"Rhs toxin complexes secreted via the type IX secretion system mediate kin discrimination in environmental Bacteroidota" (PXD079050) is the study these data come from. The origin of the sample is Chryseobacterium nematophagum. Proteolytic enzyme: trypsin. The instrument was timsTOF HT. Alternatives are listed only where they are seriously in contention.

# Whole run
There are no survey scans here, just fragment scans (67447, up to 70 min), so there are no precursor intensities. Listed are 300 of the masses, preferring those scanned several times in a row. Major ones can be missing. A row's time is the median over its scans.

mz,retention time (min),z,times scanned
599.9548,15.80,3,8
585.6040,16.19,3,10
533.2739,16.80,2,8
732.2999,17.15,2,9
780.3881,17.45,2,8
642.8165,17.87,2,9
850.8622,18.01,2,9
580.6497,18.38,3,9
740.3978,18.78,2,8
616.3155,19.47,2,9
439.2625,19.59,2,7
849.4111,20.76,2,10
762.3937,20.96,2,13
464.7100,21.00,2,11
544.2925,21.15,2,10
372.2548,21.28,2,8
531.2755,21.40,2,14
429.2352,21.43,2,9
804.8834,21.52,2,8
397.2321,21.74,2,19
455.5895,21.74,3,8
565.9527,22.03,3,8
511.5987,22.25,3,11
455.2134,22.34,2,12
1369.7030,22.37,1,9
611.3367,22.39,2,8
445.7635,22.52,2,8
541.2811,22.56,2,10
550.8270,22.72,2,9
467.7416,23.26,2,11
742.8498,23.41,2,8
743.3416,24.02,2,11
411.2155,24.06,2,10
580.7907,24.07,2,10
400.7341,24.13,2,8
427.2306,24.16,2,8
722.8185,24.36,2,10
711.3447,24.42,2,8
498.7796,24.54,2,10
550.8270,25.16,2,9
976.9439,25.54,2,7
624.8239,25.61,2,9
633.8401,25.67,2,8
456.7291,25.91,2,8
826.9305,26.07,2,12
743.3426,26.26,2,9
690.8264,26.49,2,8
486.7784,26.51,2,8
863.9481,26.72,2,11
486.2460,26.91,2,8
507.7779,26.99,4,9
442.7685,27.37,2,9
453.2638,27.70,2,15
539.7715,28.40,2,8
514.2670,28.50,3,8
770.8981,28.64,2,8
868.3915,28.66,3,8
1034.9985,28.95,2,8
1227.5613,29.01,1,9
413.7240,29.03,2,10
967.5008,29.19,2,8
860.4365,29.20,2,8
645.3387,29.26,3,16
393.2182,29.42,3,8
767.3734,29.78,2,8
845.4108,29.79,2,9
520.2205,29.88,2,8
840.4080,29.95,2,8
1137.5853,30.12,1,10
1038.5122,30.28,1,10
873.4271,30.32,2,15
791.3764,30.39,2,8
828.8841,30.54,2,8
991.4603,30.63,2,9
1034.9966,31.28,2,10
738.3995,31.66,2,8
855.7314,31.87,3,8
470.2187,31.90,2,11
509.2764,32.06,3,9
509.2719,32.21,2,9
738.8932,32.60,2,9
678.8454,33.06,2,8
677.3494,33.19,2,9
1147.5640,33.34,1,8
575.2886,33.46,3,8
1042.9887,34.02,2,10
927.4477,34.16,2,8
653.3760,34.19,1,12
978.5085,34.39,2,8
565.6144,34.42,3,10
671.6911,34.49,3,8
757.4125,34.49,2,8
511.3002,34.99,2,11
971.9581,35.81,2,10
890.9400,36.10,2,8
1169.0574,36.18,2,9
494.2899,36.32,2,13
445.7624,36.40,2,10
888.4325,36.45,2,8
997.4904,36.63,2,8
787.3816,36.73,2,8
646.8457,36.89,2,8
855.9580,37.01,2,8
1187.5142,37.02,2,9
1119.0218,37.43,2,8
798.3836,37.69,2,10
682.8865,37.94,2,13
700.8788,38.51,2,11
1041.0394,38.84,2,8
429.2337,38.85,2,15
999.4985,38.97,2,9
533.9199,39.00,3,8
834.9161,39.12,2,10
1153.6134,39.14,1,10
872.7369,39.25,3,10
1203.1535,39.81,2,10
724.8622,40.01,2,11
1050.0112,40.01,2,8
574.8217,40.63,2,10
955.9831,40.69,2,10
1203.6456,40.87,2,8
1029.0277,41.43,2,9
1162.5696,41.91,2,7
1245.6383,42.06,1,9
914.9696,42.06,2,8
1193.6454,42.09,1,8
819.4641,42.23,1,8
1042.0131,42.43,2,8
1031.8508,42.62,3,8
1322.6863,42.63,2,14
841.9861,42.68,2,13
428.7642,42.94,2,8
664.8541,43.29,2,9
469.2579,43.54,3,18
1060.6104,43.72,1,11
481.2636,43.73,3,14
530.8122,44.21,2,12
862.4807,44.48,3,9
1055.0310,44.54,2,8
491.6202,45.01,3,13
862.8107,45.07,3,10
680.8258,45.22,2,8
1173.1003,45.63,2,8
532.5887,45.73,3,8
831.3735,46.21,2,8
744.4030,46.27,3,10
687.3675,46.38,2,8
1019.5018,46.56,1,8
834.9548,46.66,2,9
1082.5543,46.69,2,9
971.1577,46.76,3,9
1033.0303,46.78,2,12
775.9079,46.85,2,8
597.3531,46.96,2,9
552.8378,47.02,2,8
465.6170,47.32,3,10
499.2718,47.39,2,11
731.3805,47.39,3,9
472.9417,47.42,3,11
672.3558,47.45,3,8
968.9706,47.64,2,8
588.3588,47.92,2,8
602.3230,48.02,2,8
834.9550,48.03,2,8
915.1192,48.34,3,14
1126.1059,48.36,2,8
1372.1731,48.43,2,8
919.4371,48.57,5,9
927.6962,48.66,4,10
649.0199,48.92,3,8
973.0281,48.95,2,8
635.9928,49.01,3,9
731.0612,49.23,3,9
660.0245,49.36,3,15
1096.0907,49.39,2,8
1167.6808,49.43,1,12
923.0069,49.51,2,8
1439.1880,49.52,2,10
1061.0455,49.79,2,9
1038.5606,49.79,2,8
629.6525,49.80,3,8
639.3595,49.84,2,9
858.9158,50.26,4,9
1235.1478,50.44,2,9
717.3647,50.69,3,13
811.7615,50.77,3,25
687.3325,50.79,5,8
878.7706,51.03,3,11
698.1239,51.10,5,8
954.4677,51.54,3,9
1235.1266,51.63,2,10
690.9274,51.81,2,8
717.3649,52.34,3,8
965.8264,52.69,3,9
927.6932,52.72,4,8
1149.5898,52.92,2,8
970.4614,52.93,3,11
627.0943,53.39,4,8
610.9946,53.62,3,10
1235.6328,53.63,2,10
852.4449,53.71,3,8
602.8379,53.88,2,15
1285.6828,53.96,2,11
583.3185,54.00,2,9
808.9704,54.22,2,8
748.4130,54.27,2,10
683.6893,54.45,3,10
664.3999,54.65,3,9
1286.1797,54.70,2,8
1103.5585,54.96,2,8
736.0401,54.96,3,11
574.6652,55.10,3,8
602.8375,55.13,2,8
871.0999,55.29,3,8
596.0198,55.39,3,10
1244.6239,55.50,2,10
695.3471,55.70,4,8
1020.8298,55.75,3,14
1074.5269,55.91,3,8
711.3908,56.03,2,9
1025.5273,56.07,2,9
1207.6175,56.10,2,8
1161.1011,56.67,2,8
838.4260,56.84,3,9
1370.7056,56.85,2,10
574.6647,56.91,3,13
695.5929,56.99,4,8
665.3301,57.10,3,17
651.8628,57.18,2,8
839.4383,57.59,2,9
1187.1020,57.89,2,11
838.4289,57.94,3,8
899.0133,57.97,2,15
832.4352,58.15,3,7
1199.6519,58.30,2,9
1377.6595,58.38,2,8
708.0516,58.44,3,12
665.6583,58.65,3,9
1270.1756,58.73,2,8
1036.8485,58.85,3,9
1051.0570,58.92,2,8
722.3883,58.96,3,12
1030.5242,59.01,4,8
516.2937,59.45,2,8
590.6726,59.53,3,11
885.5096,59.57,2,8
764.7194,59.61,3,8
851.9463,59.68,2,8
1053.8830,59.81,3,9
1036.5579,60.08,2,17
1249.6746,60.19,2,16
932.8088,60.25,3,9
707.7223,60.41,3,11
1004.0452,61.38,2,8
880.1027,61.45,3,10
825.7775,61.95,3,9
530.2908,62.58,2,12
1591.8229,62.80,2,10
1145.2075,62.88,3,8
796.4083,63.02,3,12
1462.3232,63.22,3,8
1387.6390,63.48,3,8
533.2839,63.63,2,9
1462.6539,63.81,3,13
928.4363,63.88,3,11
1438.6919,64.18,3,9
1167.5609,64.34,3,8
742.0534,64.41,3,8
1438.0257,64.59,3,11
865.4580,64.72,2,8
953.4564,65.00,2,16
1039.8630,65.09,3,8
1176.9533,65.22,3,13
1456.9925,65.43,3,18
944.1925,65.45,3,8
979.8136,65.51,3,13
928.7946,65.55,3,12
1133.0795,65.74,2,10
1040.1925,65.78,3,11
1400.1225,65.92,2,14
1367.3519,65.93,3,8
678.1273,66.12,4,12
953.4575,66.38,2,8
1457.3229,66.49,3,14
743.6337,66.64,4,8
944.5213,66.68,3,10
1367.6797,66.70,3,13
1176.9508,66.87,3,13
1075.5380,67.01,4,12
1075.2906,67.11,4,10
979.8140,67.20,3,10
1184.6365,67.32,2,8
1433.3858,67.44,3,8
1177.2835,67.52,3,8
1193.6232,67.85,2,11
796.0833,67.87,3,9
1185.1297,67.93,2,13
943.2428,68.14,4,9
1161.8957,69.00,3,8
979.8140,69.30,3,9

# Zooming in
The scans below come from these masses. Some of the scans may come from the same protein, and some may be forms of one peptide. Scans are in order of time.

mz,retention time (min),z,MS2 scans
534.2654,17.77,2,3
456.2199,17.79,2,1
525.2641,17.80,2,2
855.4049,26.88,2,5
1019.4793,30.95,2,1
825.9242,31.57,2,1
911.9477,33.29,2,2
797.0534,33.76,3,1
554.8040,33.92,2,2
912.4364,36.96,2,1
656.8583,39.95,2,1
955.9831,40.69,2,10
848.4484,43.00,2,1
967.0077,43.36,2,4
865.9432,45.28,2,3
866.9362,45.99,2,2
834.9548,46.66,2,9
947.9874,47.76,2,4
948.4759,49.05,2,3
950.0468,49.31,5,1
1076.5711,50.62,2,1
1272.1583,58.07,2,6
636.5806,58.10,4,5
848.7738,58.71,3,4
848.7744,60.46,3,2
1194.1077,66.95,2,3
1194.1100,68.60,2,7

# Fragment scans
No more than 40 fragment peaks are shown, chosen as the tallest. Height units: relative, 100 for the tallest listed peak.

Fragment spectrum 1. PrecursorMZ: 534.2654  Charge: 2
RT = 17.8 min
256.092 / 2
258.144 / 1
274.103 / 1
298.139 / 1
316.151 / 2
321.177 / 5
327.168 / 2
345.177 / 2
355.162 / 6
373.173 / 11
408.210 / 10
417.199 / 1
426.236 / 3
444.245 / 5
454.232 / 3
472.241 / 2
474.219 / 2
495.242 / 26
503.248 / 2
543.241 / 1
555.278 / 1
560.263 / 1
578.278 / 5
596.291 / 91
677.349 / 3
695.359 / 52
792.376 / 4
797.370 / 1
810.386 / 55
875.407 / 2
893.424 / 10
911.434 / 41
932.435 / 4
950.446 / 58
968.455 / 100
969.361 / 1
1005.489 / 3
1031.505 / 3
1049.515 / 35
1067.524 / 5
Peptide: VGTDVTSSSSK (prob. 99%)
Identified fragments: 256.092 is int. GTD-H2O, 258.144 is b3, 274.103 is int. GTD, 298.139 is int. TDV-H2O, 316.151 is int. TDV, 321.177 is y3, 345.177 is a4, 355.162 is b4-H2O, 373.173 is b4, 408.210 is y4, 417.199 is int. TDVT, 444.245 is a5, 454.232 is b5-H2O, 472.241 is b5, 495.242 is y5, 555.278 is b6-H2O, 578.278 is y6-H2O, 596.291 is y6, 677.349 is y7-H2O, 695.359 is y7, 792.376 is y8-H2O, 810.386 is y8, 893.424 is y9-H2O, 911.434 is y9, 950.446 is y10-H2O, 968.455 is y10, 1067.524 is parent

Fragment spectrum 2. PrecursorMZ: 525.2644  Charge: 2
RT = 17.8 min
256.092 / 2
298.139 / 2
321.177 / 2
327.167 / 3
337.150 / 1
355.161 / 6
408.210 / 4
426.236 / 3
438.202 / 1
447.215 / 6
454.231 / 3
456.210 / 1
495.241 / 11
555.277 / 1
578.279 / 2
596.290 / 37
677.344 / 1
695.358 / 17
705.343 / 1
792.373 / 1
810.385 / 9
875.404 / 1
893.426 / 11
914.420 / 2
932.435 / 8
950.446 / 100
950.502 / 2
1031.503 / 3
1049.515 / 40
Compared with scan 1, this peptide measures about 18.00 Da lighter. Shared peaks include that scan's y3, y4, y5, y6, y7 and y8. Moved by the same mass: that scan's b4 to 355.161, b5 to 454.231, y9 to 893.426, y10 to 950.446.
Peptide: VGT(-h2o)DVTSSSSK (prob. 85%)
Identified fragments: 256.092 is int. GT(-h2o)D, 298.139 is int. T(-h2o)DV, 321.177 is y3, 327.167 is a4, 337.150 is b4-H2O, 355.161 is b4, 408.210 is y4, 426.236 is a5, 447.215 is y9++, 454.231 is b5, 495.241 is y5, 555.277 is b6, 578.279 is y6-H2O, 596.290 is y6, 677.344 is y7-H2O, 695.358 is y7, 792.373 is y8-H2O, 810.385 is y8, 875.404 is y9-H2O, 893.426 is y9, 932.435 is y10-H2O, 950.446 is y10, 1049.515 is parent

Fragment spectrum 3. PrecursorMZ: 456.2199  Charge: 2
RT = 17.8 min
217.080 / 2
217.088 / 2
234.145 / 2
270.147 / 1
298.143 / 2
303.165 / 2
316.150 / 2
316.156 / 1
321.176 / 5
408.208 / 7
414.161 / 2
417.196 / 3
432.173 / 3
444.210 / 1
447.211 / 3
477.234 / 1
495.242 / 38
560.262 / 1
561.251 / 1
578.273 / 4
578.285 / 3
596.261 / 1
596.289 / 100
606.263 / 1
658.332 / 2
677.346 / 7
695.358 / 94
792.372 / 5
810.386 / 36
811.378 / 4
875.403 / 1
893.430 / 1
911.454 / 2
Against scan 1, the neutral mass is about 156.09 Da lighter. Recurring here: scan 1's y3, y4, y5, y6, y7 and y8. Moved by the same mass: scan 1's b4 to 217.080 (b2 here), b5 to 316.150 (b3 here).
Peptide: TDVTSSSSK (prob. 99%)
Identified fragments: 217.080 is b2, 234.145 is y2, 298.143 is b3-H2O, 303.165 is y3-H2O, 316.150 is b3, 321.176 is y3, 408.208 is y4, 417.196 is b4, 447.211 is parent-H2O++, 477.234 is y5-H2O, 495.242 is y5, 578.273 is y6-H2O, 596.289 is y6, 677.346 is y7-H2O, 695.358 is y7, 792.372 is y8-H2O, 810.386 is y8

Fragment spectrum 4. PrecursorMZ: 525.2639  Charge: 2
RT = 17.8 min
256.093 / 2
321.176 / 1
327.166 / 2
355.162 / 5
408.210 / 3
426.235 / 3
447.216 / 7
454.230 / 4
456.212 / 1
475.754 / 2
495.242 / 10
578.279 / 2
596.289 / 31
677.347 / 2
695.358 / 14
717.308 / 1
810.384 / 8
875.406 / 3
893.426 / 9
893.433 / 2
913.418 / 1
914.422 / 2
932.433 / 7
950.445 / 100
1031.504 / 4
Same precursor as scan 2 and at about the same time. Recurring here: that scan's y4, y5, y6, y7, y8, y9, y9++ and y10.
Peptide: VGT(-h2o)DVTSSSSK (prob. 90%)
Identified fragments: 256.093 is int. GT(-h2o)D, 321.176 is y3, 327.166 is a4, 355.162 is b4, 408.210 is y4, 426.235 is a5, 447.216 is y9++, 454.230 is b5, 495.242 is y5, 578.279 is y6-H2O, 596.289 is y6, 677.347 is y7-H2O, 695.358 is y7, 810.384 is y8, 875.406 is y9-H2O, 893.426 is y9, 932.433 is y10-H2O, 950.445 is y10

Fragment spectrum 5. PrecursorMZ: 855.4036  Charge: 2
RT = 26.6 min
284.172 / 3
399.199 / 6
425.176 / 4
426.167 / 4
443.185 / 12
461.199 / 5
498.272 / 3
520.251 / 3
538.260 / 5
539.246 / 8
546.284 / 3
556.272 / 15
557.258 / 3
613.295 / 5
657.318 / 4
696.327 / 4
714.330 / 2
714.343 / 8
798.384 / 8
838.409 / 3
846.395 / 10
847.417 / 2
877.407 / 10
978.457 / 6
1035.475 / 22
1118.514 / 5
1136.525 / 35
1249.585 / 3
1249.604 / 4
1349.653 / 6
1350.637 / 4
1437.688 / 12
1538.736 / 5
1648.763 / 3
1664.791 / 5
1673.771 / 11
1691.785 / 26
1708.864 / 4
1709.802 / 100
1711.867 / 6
Peptide: NGTSTITGTYTDVN(deam)HK (prob. 99%)
Identified fragments: 284.172 is y2, 399.199 is y3, 443.185 is b5-H2O, 461.199 is b5, 498.272 is y4, 556.272 is b6-H2O, 557.258 is b6-NH3, 613.295 is y5, 657.318 is b7-H2O, 696.327 is y6-H2O, 714.343 is y6, 798.384 is y15++, 846.395 is parent-H2O++, 877.407 is y7, 978.457 is y8, 1035.475 is y9, 1118.514 is y10-H2O, 1136.525 is y10, 1249.604 is y11, 1437.688 is y13, 1538.736 is y14, 1709.802 is parent

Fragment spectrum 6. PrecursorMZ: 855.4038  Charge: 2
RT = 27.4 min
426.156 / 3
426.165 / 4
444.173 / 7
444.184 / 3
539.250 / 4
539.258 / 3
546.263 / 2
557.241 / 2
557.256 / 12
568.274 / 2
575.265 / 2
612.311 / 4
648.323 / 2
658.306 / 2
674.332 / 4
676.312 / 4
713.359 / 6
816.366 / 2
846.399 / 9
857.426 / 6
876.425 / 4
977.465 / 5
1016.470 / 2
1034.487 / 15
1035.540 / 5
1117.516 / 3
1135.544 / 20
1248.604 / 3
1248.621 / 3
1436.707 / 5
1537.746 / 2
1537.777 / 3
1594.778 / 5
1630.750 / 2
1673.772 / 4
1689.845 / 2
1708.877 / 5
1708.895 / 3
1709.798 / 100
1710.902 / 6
Peptide: N(deam)GTSTITGTYTDVNHK (prob. 99%)
Identified fragments: 444.173 is b5-H2O, 557.256 is b6-H2O, 568.274 is y10++, 575.265 is b6, 612.311 is y5, 648.323 is a7, 658.306 is b7-H2O, 676.312 is b7, 713.359 is y6, 816.366 is b9-H2O, 846.399 is parent-H2O++, 876.425 is y7, 977.465 is y8, 1016.470 is y9-H2O, 1034.487 is y9, 1117.516 is y10-H2O, 1135.544 is y10, 1248.621 is y11, 1436.707 is y13, 1537.746 is y14, 1594.778 is y15, 1709.798 is parent

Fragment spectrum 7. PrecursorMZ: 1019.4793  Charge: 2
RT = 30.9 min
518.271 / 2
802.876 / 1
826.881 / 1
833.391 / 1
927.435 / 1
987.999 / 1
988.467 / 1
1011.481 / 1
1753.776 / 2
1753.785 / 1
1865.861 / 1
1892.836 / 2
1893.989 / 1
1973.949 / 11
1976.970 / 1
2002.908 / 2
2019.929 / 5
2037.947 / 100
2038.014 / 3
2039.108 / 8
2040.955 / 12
Peptide: GNLTTYGHM(ox)TLNSNANWK (prob. 60%)
Identified fragments: 518.271 is y4, 826.881 is y14++, 833.391 is y7, 927.435 is b9-CH4SO, 1753.785 is y15, 2037.947 is parent

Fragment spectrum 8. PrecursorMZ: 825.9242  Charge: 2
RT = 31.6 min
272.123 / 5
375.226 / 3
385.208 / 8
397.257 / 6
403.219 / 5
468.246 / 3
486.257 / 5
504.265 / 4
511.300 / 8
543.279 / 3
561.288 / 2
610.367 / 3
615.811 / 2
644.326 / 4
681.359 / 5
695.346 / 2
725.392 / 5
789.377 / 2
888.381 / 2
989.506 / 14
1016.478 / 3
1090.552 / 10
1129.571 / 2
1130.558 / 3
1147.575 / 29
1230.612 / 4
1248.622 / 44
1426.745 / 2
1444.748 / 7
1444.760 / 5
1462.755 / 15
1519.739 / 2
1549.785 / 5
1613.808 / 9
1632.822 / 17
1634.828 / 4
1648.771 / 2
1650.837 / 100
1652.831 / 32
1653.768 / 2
Peptide: TSTITGTYTDVNHKL (prob. 99%)
Identified fragments: 272.123 is b3-H2O, 375.226 is a4, 385.208 is b4-H2O, 397.257 is y3, 403.219 is b4, 486.257 is b5-H2O, 504.265 is b5, 511.300 is y4, 543.279 is b6-H2O, 561.288 is b6, 610.367 is y5, 615.811 is y11-H2O++, 644.326 is b7-H2O, 681.359 is y12++, 725.392 is y6, 989.506 is y8, 1090.552 is y9, 1129.571 is y10-H2O, 1130.558 is y10-NH3, 1147.575 is y10, 1230.612 is y11-H2O, 1248.622 is y11, 1444.748 is y13-H2O, 1462.755 is y13, 1519.739 is b14, 1549.785 is y14, 1650.837 is parent

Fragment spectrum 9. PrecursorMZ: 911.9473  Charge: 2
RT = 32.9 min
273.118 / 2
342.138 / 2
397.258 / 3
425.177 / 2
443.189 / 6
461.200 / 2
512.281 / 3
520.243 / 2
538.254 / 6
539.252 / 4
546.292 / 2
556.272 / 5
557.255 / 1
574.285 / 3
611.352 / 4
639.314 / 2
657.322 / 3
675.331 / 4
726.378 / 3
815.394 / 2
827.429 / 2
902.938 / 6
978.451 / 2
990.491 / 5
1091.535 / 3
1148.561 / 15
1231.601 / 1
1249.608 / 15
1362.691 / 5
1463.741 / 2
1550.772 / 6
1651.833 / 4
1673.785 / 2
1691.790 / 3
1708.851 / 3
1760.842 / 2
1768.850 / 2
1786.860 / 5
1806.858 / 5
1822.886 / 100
Relative to scan 5, the neutral mass is about 113.09 Da heavier. The peaks in common include that scan's b5. Shifted by that mass: that scan's y2 to 397.258 (y3 here), y3 to 512.281 (y4 here), y4 to 611.352 (y5 here), y5 to 726.378 (y6 here), y6 to 827.429 (y7 here).
Peptide: NGTSTITGTYTDVN(deam)HKL (prob. 98%)
Identified fragments: 273.118 is b3, 342.138 is b4-H2O, 397.258 is y3, 443.189 is b5-H2O, 461.200 is b5, 512.281 is y4, 546.292 is a6, 556.272 is b6-H2O, 557.255 is b6-NH3, 574.285 is b6, 611.352 is y5, 657.322 is b7-H2O, 675.331 is b7, 726.378 is y6, 815.394 is b9-H2O, 827.429 is y7, 902.938 is parent-H2O++, 978.451 is b10-H2O, 990.491 is y8, 1091.535 is y9, 1148.561 is y10, 1231.601 is y11-H2O, 1249.608 is y11, 1362.691 is y12, 1463.741 is y13, 1550.772 is y14, 1651.833 is y15, 1673.785 is b16-H2O, 1691.790 is b16, 1708.851 is y16, 1822.886 is parent

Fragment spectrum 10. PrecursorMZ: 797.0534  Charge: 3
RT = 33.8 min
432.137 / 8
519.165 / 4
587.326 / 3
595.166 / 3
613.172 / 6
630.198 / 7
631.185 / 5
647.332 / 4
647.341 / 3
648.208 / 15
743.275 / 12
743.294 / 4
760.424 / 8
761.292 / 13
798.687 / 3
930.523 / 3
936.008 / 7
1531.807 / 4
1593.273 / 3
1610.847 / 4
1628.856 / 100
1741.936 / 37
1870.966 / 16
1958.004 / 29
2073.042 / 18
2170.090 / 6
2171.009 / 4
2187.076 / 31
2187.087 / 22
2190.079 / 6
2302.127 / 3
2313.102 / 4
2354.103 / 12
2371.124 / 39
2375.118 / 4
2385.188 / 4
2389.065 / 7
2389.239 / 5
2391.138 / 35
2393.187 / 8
Peptide: SDNDSELPTEQDKGIILNSDAK (prob. 99%)
Identified fragments: 432.137 is b4, 519.165 is b5, 587.326 is y11++, 630.198 is b6-H2O, 631.185 is b6-NH3, 647.332 is y6, 648.208 is b6, 743.275 is b7-H2O, 760.424 is y7, 761.292 is b7, 930.523 is y9, 936.008 is y17++, 1531.807 is y14, 1610.847 is y15-H2O, 1628.856 is y15, 1741.936 is y16, 1870.966 is y17, 1958.004 is y18, 2073.042 is y19, 2170.090 is y20-NH3, 2187.076 is y20, 2302.127 is y21

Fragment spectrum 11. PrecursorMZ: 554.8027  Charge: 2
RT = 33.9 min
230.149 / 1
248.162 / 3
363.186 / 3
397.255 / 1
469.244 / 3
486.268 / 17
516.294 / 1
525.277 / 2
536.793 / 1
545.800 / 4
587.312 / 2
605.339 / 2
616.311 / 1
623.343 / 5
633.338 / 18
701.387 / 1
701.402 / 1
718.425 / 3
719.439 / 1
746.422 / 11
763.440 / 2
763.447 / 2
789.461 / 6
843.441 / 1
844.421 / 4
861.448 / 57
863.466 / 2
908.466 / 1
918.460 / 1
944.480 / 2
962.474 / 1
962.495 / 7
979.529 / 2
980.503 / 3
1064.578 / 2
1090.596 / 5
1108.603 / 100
Peptide: RTLDFLDTK (prob. 99%)
Identified fragments: 230.149 is y2-H2O, 248.162 is y2, 363.186 is y3, 469.244 is b4-NH3, 486.268 is b4, 545.800 is parent-H2O++, 605.339 is a5, 616.311 is b5-NH3, 623.343 is y5, 633.338 is b5, 718.425 is a6, 746.422 is b6, 843.441 is b7-H2O, 844.421 is b7-NH3, 861.448 is b7, 944.480 is b8-H2O, 962.495 is b8, 1108.603 is parent

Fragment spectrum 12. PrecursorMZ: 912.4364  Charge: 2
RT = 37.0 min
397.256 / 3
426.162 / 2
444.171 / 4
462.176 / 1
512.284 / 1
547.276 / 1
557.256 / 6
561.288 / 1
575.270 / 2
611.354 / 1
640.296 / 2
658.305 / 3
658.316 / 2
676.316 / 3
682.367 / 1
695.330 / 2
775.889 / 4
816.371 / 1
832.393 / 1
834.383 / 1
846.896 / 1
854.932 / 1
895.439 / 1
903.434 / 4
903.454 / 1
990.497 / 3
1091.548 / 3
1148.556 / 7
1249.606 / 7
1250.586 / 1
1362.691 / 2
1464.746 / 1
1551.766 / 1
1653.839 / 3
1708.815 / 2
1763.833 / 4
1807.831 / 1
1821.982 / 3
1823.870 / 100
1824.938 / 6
Compared with scan 9, the neutral mass is about 0.98 Da heavier. The peaks in common include scan 9's y4, y5, y8, y9, y10, y11, y12 and y16. Moved by the same mass: scan 9's b5 to 462.176, b6 to 575.270, b7 to 676.316.
Peptide: N(deam)GTSTITGTYTDVN(deam)HKL (prob. 98%)
Identified fragments: 397.256 is y3, 444.171 is b5-H2O, 462.176 is b5, 512.284 is y4, 547.276 is a6, 557.256 is b6-H2O, 575.270 is b6, 611.354 is y5, 658.305 is b7-H2O, 676.316 is b7, 775.889 is y14++, 816.371 is b9-H2O, 834.383 is b9, 846.896 is b16++, 854.932 is y16++, 903.434 is parent-H2O++, 990.497 is y8, 1091.548 is y9, 1148.556 is y10, 1249.606 is y11, 1362.691 is y12, 1708.815 is y16, 1823.870 is parent

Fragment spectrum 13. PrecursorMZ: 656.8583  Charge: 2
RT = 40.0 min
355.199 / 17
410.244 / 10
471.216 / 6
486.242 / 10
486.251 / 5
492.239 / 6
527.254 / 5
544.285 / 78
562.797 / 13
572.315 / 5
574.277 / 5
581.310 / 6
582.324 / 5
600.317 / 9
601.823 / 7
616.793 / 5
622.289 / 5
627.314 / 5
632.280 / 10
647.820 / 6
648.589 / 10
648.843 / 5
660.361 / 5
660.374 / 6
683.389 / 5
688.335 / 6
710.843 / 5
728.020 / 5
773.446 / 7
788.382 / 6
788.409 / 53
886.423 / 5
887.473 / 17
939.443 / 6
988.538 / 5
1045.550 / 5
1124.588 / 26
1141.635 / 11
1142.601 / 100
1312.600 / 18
Peptide: GIPGTVMLPGTNR (prob. 99%)
Identified fragments: 355.199 is int. PGTV, 486.242 is int. PGTVM, 486.251 is y9-NH3++, 527.254 is y5-NH3, 544.285 is y5, 562.797 is y11-H2O++, 788.409 is y7, 887.473 is y8, 988.538 is y9, 1045.550 is y10, 1124.588 is y11-H2O, 1142.601 is y11

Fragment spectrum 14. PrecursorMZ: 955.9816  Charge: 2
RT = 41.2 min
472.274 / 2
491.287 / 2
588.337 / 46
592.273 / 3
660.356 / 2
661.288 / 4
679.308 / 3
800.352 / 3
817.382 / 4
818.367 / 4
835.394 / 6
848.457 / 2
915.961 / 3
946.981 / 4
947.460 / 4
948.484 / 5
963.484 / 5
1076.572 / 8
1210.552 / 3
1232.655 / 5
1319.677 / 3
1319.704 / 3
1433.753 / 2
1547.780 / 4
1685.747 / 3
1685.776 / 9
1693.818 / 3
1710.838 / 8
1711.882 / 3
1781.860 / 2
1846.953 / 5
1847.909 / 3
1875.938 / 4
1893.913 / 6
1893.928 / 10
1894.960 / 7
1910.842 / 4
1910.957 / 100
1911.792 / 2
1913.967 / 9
Peptide: ISYNNSGVLDM(ox)IPGSTVK (prob. 99%)
Identified fragments: 491.287 is y5, 588.337 is y6, 592.273 is b5, 660.356 is y13++, 661.288 is b6-H2O, 679.308 is b6, 817.382 is b8-H2O, 818.367 is b8-NH3, 835.394 is b8, 848.457 is y8, 946.981 is parent-H2O++, 947.460 is parent-NH3++, 948.484 is b9, 963.484 is y9, 1076.572 is y10, 1210.552 is b11, 1232.655 is y12, 1319.677 is y13, 1433.753 is y14, 1547.780 is y15, 1693.818 is y16-NH3, 1710.838 is y16, 1910.957 is parent

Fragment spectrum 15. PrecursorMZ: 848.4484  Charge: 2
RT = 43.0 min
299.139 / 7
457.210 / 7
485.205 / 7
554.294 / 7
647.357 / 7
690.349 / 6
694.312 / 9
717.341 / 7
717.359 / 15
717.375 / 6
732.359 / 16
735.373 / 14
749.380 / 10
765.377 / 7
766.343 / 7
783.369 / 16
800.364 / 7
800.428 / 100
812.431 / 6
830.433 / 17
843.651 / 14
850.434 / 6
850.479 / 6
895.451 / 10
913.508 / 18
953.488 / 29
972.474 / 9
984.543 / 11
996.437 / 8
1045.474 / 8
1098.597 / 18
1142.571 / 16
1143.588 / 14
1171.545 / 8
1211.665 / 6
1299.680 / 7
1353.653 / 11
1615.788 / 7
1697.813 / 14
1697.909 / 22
Peptide: ASYYINAIPQTADIR (prob. 90%)
Identified fragments: 457.210 is a4, 485.205 is b4, 694.312 is b6-H2O, 766.343 is b7-NH3, 783.369 is b7, 800.428 is y7, 913.508 is y8, 984.543 is y9, 1098.597 is y10, 1211.665 is y11

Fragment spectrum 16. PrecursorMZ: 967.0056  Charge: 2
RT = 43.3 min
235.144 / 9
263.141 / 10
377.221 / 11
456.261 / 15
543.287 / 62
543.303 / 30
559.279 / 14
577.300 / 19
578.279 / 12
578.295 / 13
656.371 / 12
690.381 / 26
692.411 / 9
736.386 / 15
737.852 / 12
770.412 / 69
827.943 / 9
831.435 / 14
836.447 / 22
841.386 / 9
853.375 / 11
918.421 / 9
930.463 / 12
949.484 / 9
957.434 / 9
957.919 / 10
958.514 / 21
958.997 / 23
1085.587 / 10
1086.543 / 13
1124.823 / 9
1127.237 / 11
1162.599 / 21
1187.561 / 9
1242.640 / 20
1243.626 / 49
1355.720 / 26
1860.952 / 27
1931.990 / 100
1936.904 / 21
Peptide: unassigned
Some peaks fit a peptide that may have been co-isolated: VYISNIGTSNINISPSPR, charge 2, m/z 966.51; its peaks: 263.141 is b2, 543.287 is y5, 577.300 is b5, 656.371 is y6, 690.381 is b6, 770.412 is y7, 1242.640 is y12, 1355.720 is y13

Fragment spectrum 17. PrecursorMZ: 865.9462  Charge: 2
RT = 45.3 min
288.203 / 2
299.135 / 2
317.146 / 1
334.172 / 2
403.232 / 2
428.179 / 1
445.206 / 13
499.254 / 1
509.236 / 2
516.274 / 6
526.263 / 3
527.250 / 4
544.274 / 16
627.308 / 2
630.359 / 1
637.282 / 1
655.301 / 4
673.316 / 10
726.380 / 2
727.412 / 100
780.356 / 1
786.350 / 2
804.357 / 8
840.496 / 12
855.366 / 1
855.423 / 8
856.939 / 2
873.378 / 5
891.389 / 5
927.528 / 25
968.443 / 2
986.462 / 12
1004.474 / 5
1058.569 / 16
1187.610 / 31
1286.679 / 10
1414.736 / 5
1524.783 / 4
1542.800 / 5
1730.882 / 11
Peptide: TSQQVEMSIPINDLR (prob. 99%)
Identified fragments: 288.203 is y2, 299.135 is b3-H2O, 317.146 is b3, 403.232 is y3, 428.179 is b4-NH3, 445.206 is b4, 526.263 is b5-H2O, 527.250 is b5-NH3, 544.274 is b5, 630.359 is y5, 655.301 is b6-H2O, 673.316 is b6, 727.412 is y6, 786.350 is b7-H2O, 804.357 is b7, 840.496 is y7, 856.939 is parent-H2O++, 873.378 is b8-H2O, 891.389 is b8, 927.528 is y8, 986.462 is b9-H2O, 1004.474 is b9, 1058.569 is y9, 1187.610 is y10, 1286.679 is y11, 1414.736 is y12, 1524.783 is y13-H2O, 1542.800 is y13, 1730.882 is parent

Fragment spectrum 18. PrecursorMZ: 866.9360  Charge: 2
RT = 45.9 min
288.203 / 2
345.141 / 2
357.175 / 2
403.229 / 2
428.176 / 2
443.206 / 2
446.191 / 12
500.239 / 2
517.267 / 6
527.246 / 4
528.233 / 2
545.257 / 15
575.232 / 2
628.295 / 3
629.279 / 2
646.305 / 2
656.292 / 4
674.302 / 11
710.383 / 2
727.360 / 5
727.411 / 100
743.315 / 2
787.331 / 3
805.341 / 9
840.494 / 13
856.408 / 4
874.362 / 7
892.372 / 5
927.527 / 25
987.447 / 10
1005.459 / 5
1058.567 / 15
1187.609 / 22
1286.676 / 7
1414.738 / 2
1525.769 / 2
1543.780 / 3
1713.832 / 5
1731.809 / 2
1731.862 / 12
Peptide: TSQ(deam)QVEMSIPINDLR picked at isotope +1 (prob. 85%)
Identified fragments: 288.203 is y2, 345.141 is int. SQ(deam)Q, 357.175 is int. Q(deam)QV, 403.229 is y3, 428.176 is b4-H2O, 446.191 is b4, 527.246 is b5-H2O, 528.233 is b5-NH3, 545.257 is b5, 646.305 is a6, 656.292 is b6-H2O, 674.302 is b6, 710.383 is y6-NH3, 727.411 is y6, 787.331 is b7-H2O, 805.341 is b7, 840.494 is y7, 874.362 is b8-H2O, 892.372 is b8, 927.527 is y8, 987.447 is b9-H2O, 1005.459 is b9, 1058.567 is y9, 1187.609 is y10, 1286.676 is y11, 1414.738 is y12, 1525.769 is y13-H2O, 1543.780 is y13, 1731.862 is parent

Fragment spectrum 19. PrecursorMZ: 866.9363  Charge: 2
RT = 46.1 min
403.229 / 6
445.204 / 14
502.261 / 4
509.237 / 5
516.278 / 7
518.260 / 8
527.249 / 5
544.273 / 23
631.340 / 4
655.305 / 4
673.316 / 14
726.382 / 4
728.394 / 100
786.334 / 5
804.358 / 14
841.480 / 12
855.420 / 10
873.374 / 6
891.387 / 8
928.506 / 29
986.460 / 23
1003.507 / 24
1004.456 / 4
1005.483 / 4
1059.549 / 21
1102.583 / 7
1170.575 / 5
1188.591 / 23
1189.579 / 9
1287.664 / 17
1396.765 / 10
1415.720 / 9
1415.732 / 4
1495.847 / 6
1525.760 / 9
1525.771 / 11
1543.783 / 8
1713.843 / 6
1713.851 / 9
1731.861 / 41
Peptide: TSQQVEMSIPIN(deam)DLR picked at isotope +1 (prob. 90%)
Identified fragments: 403.229 is y3, 445.204 is b4, 516.278 is a5, 518.260 is y4, 527.249 is b5-NH3, 544.273 is b5, 631.340 is y5, 655.305 is b6-H2O, 673.316 is b6, 728.394 is y6, 786.334 is b7-H2O, 804.358 is b7, 841.480 is y7, 873.374 is b8-H2O, 891.387 is b8, 928.506 is y8, 986.460 is b9-H2O, 1059.549 is y9, 1170.575 is y10-H2O, 1188.591 is y10, 1287.664 is y11, 1415.720 is y12, 1525.771 is y13-H2O, 1543.783 is y13, 1731.861 is parent

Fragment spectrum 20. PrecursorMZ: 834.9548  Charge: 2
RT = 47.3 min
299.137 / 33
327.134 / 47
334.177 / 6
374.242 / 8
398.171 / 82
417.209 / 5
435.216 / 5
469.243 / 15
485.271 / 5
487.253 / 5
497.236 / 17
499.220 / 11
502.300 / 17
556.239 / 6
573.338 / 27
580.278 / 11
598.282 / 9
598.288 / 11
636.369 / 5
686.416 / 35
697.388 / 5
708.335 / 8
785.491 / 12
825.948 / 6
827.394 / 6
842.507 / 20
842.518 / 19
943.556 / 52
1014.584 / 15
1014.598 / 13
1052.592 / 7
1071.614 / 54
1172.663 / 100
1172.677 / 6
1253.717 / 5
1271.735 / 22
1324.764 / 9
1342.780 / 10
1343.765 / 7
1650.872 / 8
Peptide: YYAVTGATGVLAQLNK (prob. 99%)
Identified fragments: 299.137 is a2, 327.134 is b2, 334.177 is int. YAV, 374.242 is y3, 398.171 is b3, 469.243 is a4, 485.271 is y4-NH3, 497.236 is b4, 502.300 is y4, 573.338 is y5, 580.278 is b5-H2O, 598.288 is b5, 636.369 is y13++, 686.416 is y6, 708.335 is b7-H2O, 785.491 is y7, 825.948 is parent-H2O++, 827.394 is b8, 842.507 is y8, 943.556 is y9, 1014.598 is y10, 1071.614 is y11, 1172.663 is y12, 1253.717 is y13-H2O, 1271.735 is y13, 1324.764 is y14-H2O, 1342.780 is y14

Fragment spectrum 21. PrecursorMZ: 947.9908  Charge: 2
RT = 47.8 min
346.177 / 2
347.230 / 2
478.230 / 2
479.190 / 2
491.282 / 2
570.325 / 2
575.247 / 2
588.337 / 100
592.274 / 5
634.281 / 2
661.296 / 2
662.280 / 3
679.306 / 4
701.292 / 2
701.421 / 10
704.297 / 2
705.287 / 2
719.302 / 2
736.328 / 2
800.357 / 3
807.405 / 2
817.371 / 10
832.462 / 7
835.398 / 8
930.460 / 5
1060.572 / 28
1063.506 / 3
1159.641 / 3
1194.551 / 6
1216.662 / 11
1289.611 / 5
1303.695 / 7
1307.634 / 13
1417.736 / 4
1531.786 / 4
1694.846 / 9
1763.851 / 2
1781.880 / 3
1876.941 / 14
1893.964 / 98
Compared with scan 14, the neutral mass is about 15.98 Da lighter. Shared peaks include that scan's b5, b6, b8, y5 and y6. Shifted by that mass: scan 14's b11 to 1194.551, y8 to 832.462, y10 to 1060.572, y12 to 1216.662, y13 to 1303.695.
Peptide: ISYNNSGVLDMIPGSTVK (prob. 99%)
Identified fragments: 346.177 is b3-H2O, 347.230 is y3, 478.230 is b4, 479.190 is int. SYNN, 491.282 is y5, 570.325 is y6-H2O, 575.247 is b5-NH3, 588.337 is y6, 592.274 is b5, 661.296 is b6-H2O, 662.280 is b6-NH3, 679.306 is b6, 701.421 is y7, 719.302 is b7-NH3, 736.328 is b7, 807.405 is a8, 832.462 is y8, 835.398 is b8, 1060.572 is y10, 1063.506 is b10, 1159.641 is y11, 1194.551 is b11, 1216.662 is y12, 1289.611 is b12-H2O, 1303.695 is y13, 1307.634 is b12, 1417.736 is y14, 1531.786 is y15, 1694.846 is y16, 1781.880 is y17

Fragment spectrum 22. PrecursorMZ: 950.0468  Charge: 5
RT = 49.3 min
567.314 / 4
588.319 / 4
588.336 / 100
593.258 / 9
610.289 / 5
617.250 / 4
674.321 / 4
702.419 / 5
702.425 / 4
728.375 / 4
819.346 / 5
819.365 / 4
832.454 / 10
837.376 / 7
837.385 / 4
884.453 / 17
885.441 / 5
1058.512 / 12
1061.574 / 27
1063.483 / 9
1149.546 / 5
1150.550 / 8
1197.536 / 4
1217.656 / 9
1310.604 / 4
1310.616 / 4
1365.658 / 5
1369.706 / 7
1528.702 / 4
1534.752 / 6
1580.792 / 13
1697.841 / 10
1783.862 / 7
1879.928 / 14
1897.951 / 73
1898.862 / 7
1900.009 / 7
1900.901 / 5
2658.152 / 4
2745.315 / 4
Peptide: unidentified

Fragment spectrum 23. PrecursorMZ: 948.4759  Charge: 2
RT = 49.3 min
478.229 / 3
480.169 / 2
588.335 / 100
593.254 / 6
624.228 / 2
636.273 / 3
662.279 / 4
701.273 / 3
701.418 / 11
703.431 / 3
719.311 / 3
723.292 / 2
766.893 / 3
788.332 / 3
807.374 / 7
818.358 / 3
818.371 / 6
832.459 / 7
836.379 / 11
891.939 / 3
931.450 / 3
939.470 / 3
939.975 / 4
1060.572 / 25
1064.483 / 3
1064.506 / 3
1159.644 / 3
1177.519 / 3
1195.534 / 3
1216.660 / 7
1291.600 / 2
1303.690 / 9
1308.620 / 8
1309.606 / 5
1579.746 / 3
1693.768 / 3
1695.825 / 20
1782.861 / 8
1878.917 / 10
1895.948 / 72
Against scan 21, this peptide measures about 0.97 Da heavier. Shared peaks include scan 21's b4, y6, y7, y8, y10, y11, y12 and y13. Moved by the same mass: scan 21's b5 to 593.254, b8 to 836.379, b10 to 1064.483, b11 to 1195.534, b12 to 1308.620.
Peptide: ISYNN(deam)SGVLDMIPGSTVK (prob. 90%) or ISYN(deam)NSGVLDMIPGSTVK (prob. 5%)
Identified fragments for the first candidate: 478.229 is b4, 480.169 is int. SYNN(deam), 588.335 is y6, 593.254 is b5, 662.279 is b6-H2O, 701.418 is y7, 719.311 is b7-H2O, 766.893 is y15++, 818.371 is b8-H2O, 832.459 is y8, 836.379 is b8, 891.939 is y17++, 931.450 is b9-H2O, 939.470 is parent-H2O++, 939.975 is parent-NH3++, 1060.572 is y10, 1064.483 is b10, 1159.644 is y11, 1177.519 is b11-H2O, 1195.534 is b11, 1216.660 is y12, 1291.600 is b12-NH3, 1303.690 is y13, 1308.620 is b12, 1695.825 is y16, 1782.861 is y17, 1895.948 is parent

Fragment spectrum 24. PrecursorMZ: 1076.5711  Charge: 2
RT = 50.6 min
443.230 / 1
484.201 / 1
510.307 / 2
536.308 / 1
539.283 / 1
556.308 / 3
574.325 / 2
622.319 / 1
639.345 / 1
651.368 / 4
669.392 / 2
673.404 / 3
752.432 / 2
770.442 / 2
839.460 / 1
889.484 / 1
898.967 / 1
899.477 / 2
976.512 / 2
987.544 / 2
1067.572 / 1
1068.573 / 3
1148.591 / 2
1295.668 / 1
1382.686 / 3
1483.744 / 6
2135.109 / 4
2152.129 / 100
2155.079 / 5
Peptide: ANGLSLLTSFATSTDVAEAKR (prob. 99%)
Identified fragments: 443.230 is b5, 539.283 is y10++, 556.308 is b6, 574.325 is y5, 669.392 is b7, 673.404 is y6, 752.432 is b8-H2O, 770.442 is b8, 839.460 is b9-H2O, 889.484 is y8, 898.967 is y17++, 899.477 is y17++ isotope, 976.512 is y9, 1067.572 is parent-H2O++, 1148.591 is y11, 1295.668 is y12, 1382.686 is y13, 1483.744 is y14, 2152.129 is parent

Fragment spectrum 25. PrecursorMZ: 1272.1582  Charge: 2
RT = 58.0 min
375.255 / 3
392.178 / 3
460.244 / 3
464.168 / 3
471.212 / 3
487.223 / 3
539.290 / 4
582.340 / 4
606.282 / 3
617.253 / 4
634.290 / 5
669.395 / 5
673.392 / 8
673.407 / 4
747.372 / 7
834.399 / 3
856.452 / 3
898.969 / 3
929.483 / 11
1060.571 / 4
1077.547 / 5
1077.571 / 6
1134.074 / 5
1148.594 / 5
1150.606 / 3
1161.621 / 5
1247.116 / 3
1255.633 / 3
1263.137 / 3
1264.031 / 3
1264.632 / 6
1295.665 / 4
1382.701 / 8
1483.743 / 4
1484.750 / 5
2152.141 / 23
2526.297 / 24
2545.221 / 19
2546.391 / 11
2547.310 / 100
Compared with scan 24, the neutral mass is about 391.17 Da heavier. Shared peaks include scan 24's y6, y11, y12, y13, y14 and y17++. Moved by the same mass: scan 24's b5 to 834.399 (b8 here), b7 to 1060.571 (b10 here), b8 to 1161.621 (b11 here).
Peptide: IYDANGLSLLTSFATSTDVAEAKR (prob. 90%)
Identified fragments: 392.178 is b3, 617.253 is b6-NH3, 634.290 is b6, 673.392 is y6, 747.372 is b7, 834.399 is b8, 898.969 is y17++, 929.483 is b9-H2O, 1060.571 is b10, 1077.547 is y10, 1134.074 is y22++, 1148.594 is y11, 1161.621 is b11, 1263.137 is parent-H2O++, 1295.665 is y12, 1382.701 is y13, 1483.743 is y14, 1484.750 is y14 isotope, 2152.141 is y21

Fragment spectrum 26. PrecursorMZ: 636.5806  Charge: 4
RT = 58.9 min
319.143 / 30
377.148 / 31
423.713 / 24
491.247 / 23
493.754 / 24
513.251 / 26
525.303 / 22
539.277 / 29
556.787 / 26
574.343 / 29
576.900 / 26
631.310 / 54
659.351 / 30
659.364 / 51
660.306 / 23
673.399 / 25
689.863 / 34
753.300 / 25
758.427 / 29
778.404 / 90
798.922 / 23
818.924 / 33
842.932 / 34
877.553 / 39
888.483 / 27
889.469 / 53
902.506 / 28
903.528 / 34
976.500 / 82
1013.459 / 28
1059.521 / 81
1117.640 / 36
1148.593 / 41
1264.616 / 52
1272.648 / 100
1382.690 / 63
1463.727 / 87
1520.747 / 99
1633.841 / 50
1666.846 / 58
The same neutral mass as scan 25, at another charge. Shared peaks include scan 25's y6, y11 and y13.
Peptide: IYDANGLSLLTSFATSTDVAEAKR (prob. 90%)
Identified fragments: 539.277 is y10++, 673.399 is y6, 798.922 is y15++, 889.469 is y8, 976.500 is y9, 1148.593 is y11, 1382.690 is y13

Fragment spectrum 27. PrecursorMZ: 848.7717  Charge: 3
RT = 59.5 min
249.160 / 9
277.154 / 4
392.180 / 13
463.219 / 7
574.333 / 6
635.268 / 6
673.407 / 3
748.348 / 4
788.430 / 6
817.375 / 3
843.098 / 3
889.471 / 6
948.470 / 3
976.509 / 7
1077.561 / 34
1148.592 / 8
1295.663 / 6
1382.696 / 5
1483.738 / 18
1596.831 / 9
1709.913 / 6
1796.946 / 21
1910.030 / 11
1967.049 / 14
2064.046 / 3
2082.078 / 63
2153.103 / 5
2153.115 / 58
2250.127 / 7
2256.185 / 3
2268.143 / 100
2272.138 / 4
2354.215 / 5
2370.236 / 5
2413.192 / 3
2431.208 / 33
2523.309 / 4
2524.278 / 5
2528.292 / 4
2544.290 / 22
Relative to scan 25, the neutral mass is about 0.99 Da heavier. Recurring here: that scan's b3, y6, y10, y11, y12, y13 and y14. Moved by the same mass: scan 25's b6 to 635.268, b7 to 748.348, y21 to 2153.103.
Peptide: IYDAN(deam)GLSLLTSFATSTDVAEAKR (prob. 98%)
Identified fragments: 249.160 is a2, 277.154 is b2, 392.180 is b3, 463.219 is b4, 574.333 is y5, 635.268 is b6, 673.407 is y6, 748.348 is b7, 788.430 is y7, 817.375 is b8-H2O, 843.098 is parent-NH3+++, 889.471 is y8, 948.470 is b9, 976.509 is y9, 1077.561 is y10, 1148.592 is y11, 1295.663 is y12, 1382.696 is y13, 1483.738 is y14, 1596.831 is y15, 1709.913 is y16, 1796.946 is y17, 1910.030 is y18, 1967.049 is y19, 2082.078 is y20, 2153.103 is y21, 2250.127 is y22-H2O, 2268.143 is y22, 2413.192 is y23-H2O, 2431.208 is y23, 2544.290 is parent

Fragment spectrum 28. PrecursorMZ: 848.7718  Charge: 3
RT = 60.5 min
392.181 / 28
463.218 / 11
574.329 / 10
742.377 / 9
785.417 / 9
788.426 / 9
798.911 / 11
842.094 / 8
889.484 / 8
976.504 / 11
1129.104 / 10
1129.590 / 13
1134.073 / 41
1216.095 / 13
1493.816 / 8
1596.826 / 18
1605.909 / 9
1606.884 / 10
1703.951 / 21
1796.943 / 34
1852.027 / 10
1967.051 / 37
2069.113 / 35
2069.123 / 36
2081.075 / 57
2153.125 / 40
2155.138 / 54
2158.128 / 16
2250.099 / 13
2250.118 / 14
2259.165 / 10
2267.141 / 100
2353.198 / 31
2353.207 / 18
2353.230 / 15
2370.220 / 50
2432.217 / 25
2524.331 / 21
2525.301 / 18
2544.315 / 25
Peptide: IYDANGLSLLTSFATSTDVAEAKR picked at isotope +1 (prob. 60%) or IYDAN(deam)GLSLLTSFATSTDVAEAKR (prob. 25%)
Identified fragments for the first candidate: 392.181 is b3, 463.218 is b4, 574.329 is y5, 742.377 is y14++, 788.426 is y7, 798.911 is y15++, 889.484 is y8, 976.504 is y9, 1134.073 is y22++, 1596.826 is y15, 1796.943 is y17, 1967.051 is y19, 2081.075 is y20, 2250.118 is y22-NH3, 2267.141 is y22

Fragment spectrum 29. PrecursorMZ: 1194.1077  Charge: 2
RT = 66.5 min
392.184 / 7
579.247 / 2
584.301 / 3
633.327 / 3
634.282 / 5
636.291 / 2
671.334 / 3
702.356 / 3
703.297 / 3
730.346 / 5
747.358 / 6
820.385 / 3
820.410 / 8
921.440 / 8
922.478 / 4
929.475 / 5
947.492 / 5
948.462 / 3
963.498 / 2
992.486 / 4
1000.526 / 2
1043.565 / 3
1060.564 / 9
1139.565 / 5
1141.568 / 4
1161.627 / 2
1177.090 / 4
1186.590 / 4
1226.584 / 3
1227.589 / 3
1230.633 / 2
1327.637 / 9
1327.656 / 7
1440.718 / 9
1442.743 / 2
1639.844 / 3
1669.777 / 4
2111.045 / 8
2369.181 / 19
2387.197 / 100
Compared with scan 26, the neutral mass is about 156.09 Da lighter. Moved by the same mass: that scan's y9 to 820.410 (y8 here), y11 to 992.486 (y10 here), y13 to 1226.584 (y12 here).
Peptide: IYDANGLSLLTSFATSTDVAEAK (prob. 99%)
Identified fragments: 392.184 is b3, 634.282 is b6, 730.346 is b7-NH3, 747.358 is b7, 820.410 is y8, 921.440 is y9, 929.475 is b9-H2O, 947.492 is b9, 992.486 is y10, 1060.564 is b10, 1139.565 is y11, 1161.627 is b11, 1226.584 is y12, 1227.589 is y12 isotope, 1230.633 is b12-H2O, 1327.637 is y13, 1440.718 is y14, 2111.045 is y21, 2387.197 is parent

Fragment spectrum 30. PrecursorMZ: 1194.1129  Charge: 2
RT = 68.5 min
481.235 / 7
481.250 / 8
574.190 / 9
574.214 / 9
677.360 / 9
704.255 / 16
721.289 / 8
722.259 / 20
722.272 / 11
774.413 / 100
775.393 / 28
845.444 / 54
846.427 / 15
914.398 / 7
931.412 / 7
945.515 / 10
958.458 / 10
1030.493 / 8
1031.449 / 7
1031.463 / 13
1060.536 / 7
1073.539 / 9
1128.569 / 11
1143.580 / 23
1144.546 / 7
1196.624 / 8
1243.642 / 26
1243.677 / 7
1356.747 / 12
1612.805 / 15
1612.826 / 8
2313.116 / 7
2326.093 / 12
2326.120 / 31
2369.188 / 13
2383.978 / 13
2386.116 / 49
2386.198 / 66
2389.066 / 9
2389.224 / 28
Peptide: N(deam)TN(deam)AGDFPLVLVAEVAPPVYNGK (prob. 45%) or NTN(deam)AGDFPLVLVAEVAPPVYNGK picked at isotope +1 (prob. 20%) or N(deam)TNAGDFPLVLVAEVAPPVYNGK picked at isotope +1 (prob. 5%)
Identified fragments for the first candidate: 481.235 is y4, 677.360 is y6, 704.255 is b7-H2O, 722.259 is b7, 774.413 is y7, 845.444 is y8, 914.398 is b9-H2O, 1031.463 is b10, 1144.546 is b11, 1243.677 is y12, 1356.747 is y13

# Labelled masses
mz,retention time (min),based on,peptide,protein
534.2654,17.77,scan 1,VGTDVTSSSSK,LVIVD repeat-containing protein (A0A3M7LEA9)
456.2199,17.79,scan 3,TDVTSSSSK,LVIVD repeat-containing protein (A0A3M7LEA9)
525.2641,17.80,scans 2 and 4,VGT(-h2o)DVTSSSSK,LVIVD repeat-containing protein (A0A3M7LEA9)
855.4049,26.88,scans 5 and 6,N(deam)GTSTITGTYTDVNHK,LVIVD repeat-containing protein (A0A3M7LEA9)
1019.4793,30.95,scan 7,GNLTTYGHM(ox)TLNSNANWK (uncertain),"LVIVD repeat-containing protein (A0A3M7LEA9), if the peptide is right"
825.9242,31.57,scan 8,TSTITGTYTDVNHKL,LVIVD repeat-containing protein (A0A3M7LEA9)
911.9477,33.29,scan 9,NGTSTITGTYTDVN(deam)HKL,LVIVD repeat-containing protein (A0A3M7LEA9)
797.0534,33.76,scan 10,SDNDSELPTEQDKGIILNSDAK,LVIVD repeat-containing protein (A0A3M7LEA9)
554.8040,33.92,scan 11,RTLDFLDTK,LVIVD repeat-containing protein (A0A3M7LEA9)
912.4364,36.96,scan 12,N(deam)GTSTITGTYTDVN(deam)HKL,LVIVD repeat-containing protein (A0A3M7LEA9)
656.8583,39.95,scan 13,GIPGTVMLPGTNR,Linear amide C-N hydrolase (A0A3M7LD05)
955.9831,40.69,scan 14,ISYNNSGVLDM(ox)IPGSTVK,LVIVD repeat-containing protein (A0A3M7LEA9)
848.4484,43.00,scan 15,ASYYINAIPQTADIR,Linear amide C-N hydrolase (A0A3M7LD05)
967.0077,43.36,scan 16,unknown,-
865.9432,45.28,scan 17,TSQQVEMSIPINDLR,LVIVD repeat-containing protein (A0A3M7LEA9)
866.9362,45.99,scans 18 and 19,TSQQVEMSIPIN(deam)DLR picked at isotope +1,LVIVD repeat-containing protein (A0A3M7LEA9)
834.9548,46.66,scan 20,YYAVTGATGVLAQLNK,LVIVD repeat-containing protein (A0A3M7LEA9)
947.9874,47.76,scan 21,ISYNNSGVLDMIPGSTVK,LVIVD repeat-containing protein (A0A3M7LEA9)
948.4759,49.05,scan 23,ISYNN(deam)SGVLDMIPGSTVK (site uncertain),LVIVD repeat-containing protein (A0A3M7LEA9)
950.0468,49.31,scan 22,unknown,-
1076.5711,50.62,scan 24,ANGLSLLTSFATSTDVAEAKR,LVIVD repeat-containing protein (A0A3M7LEA9)
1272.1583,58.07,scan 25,IYDANGLSLLTSFATSTDVAEAKR,LVIVD repeat-containing protein (A0A3M7LEA9)
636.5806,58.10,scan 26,IYDANGLSLLTSFATSTDVAEAKR,LVIVD repeat-containing protein (A0A3M7LEA9)
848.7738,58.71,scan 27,IYDAN(deam)GLSLLTSFATSTDVAEAKR,LVIVD repeat-containing protein (A0A3M7LEA9)
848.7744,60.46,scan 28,IYDANGLSLLTSFATSTDVAEAKR picked at isotope +1 (uncertain),LVIVD repeat-containing protein (A0A3M7LEA9)
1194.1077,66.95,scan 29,IYDANGLSLLTSFATSTDVAEAK,LVIVD repeat-containing protein (A0A3M7LEA9)
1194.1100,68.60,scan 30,N(deam)TN(deam)AGDFPLVLVAEVAPPVYNGK (only a guess),"a variant or close relative of LVIVD repeat-containing protein (A0A3M7LEA9), if the peptide is right"

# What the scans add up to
- Scans 1, 2, 3, 4, 5, 6, 8, 9, 10, 11, 12, 14, 17, 18, 19, 20, 21, 23, 24, 25, 26, 27, 28 and 29: 13 peptides of LVIVD repeat-containing protein (D1632_05215, A0A3M7LEA9). These scans cover residues 21-42, 48-65, 193-234, 254-285 and 541-557 of its 557 residues. Scans 7 and 30 may belong here too.
- Scans 13 and 15: 2 peptides of Linear amide C-N hydrolase (D1632_07105, A0A3M7LD05). These scans cover residues 215-227 and 235-249 of its 350 residues.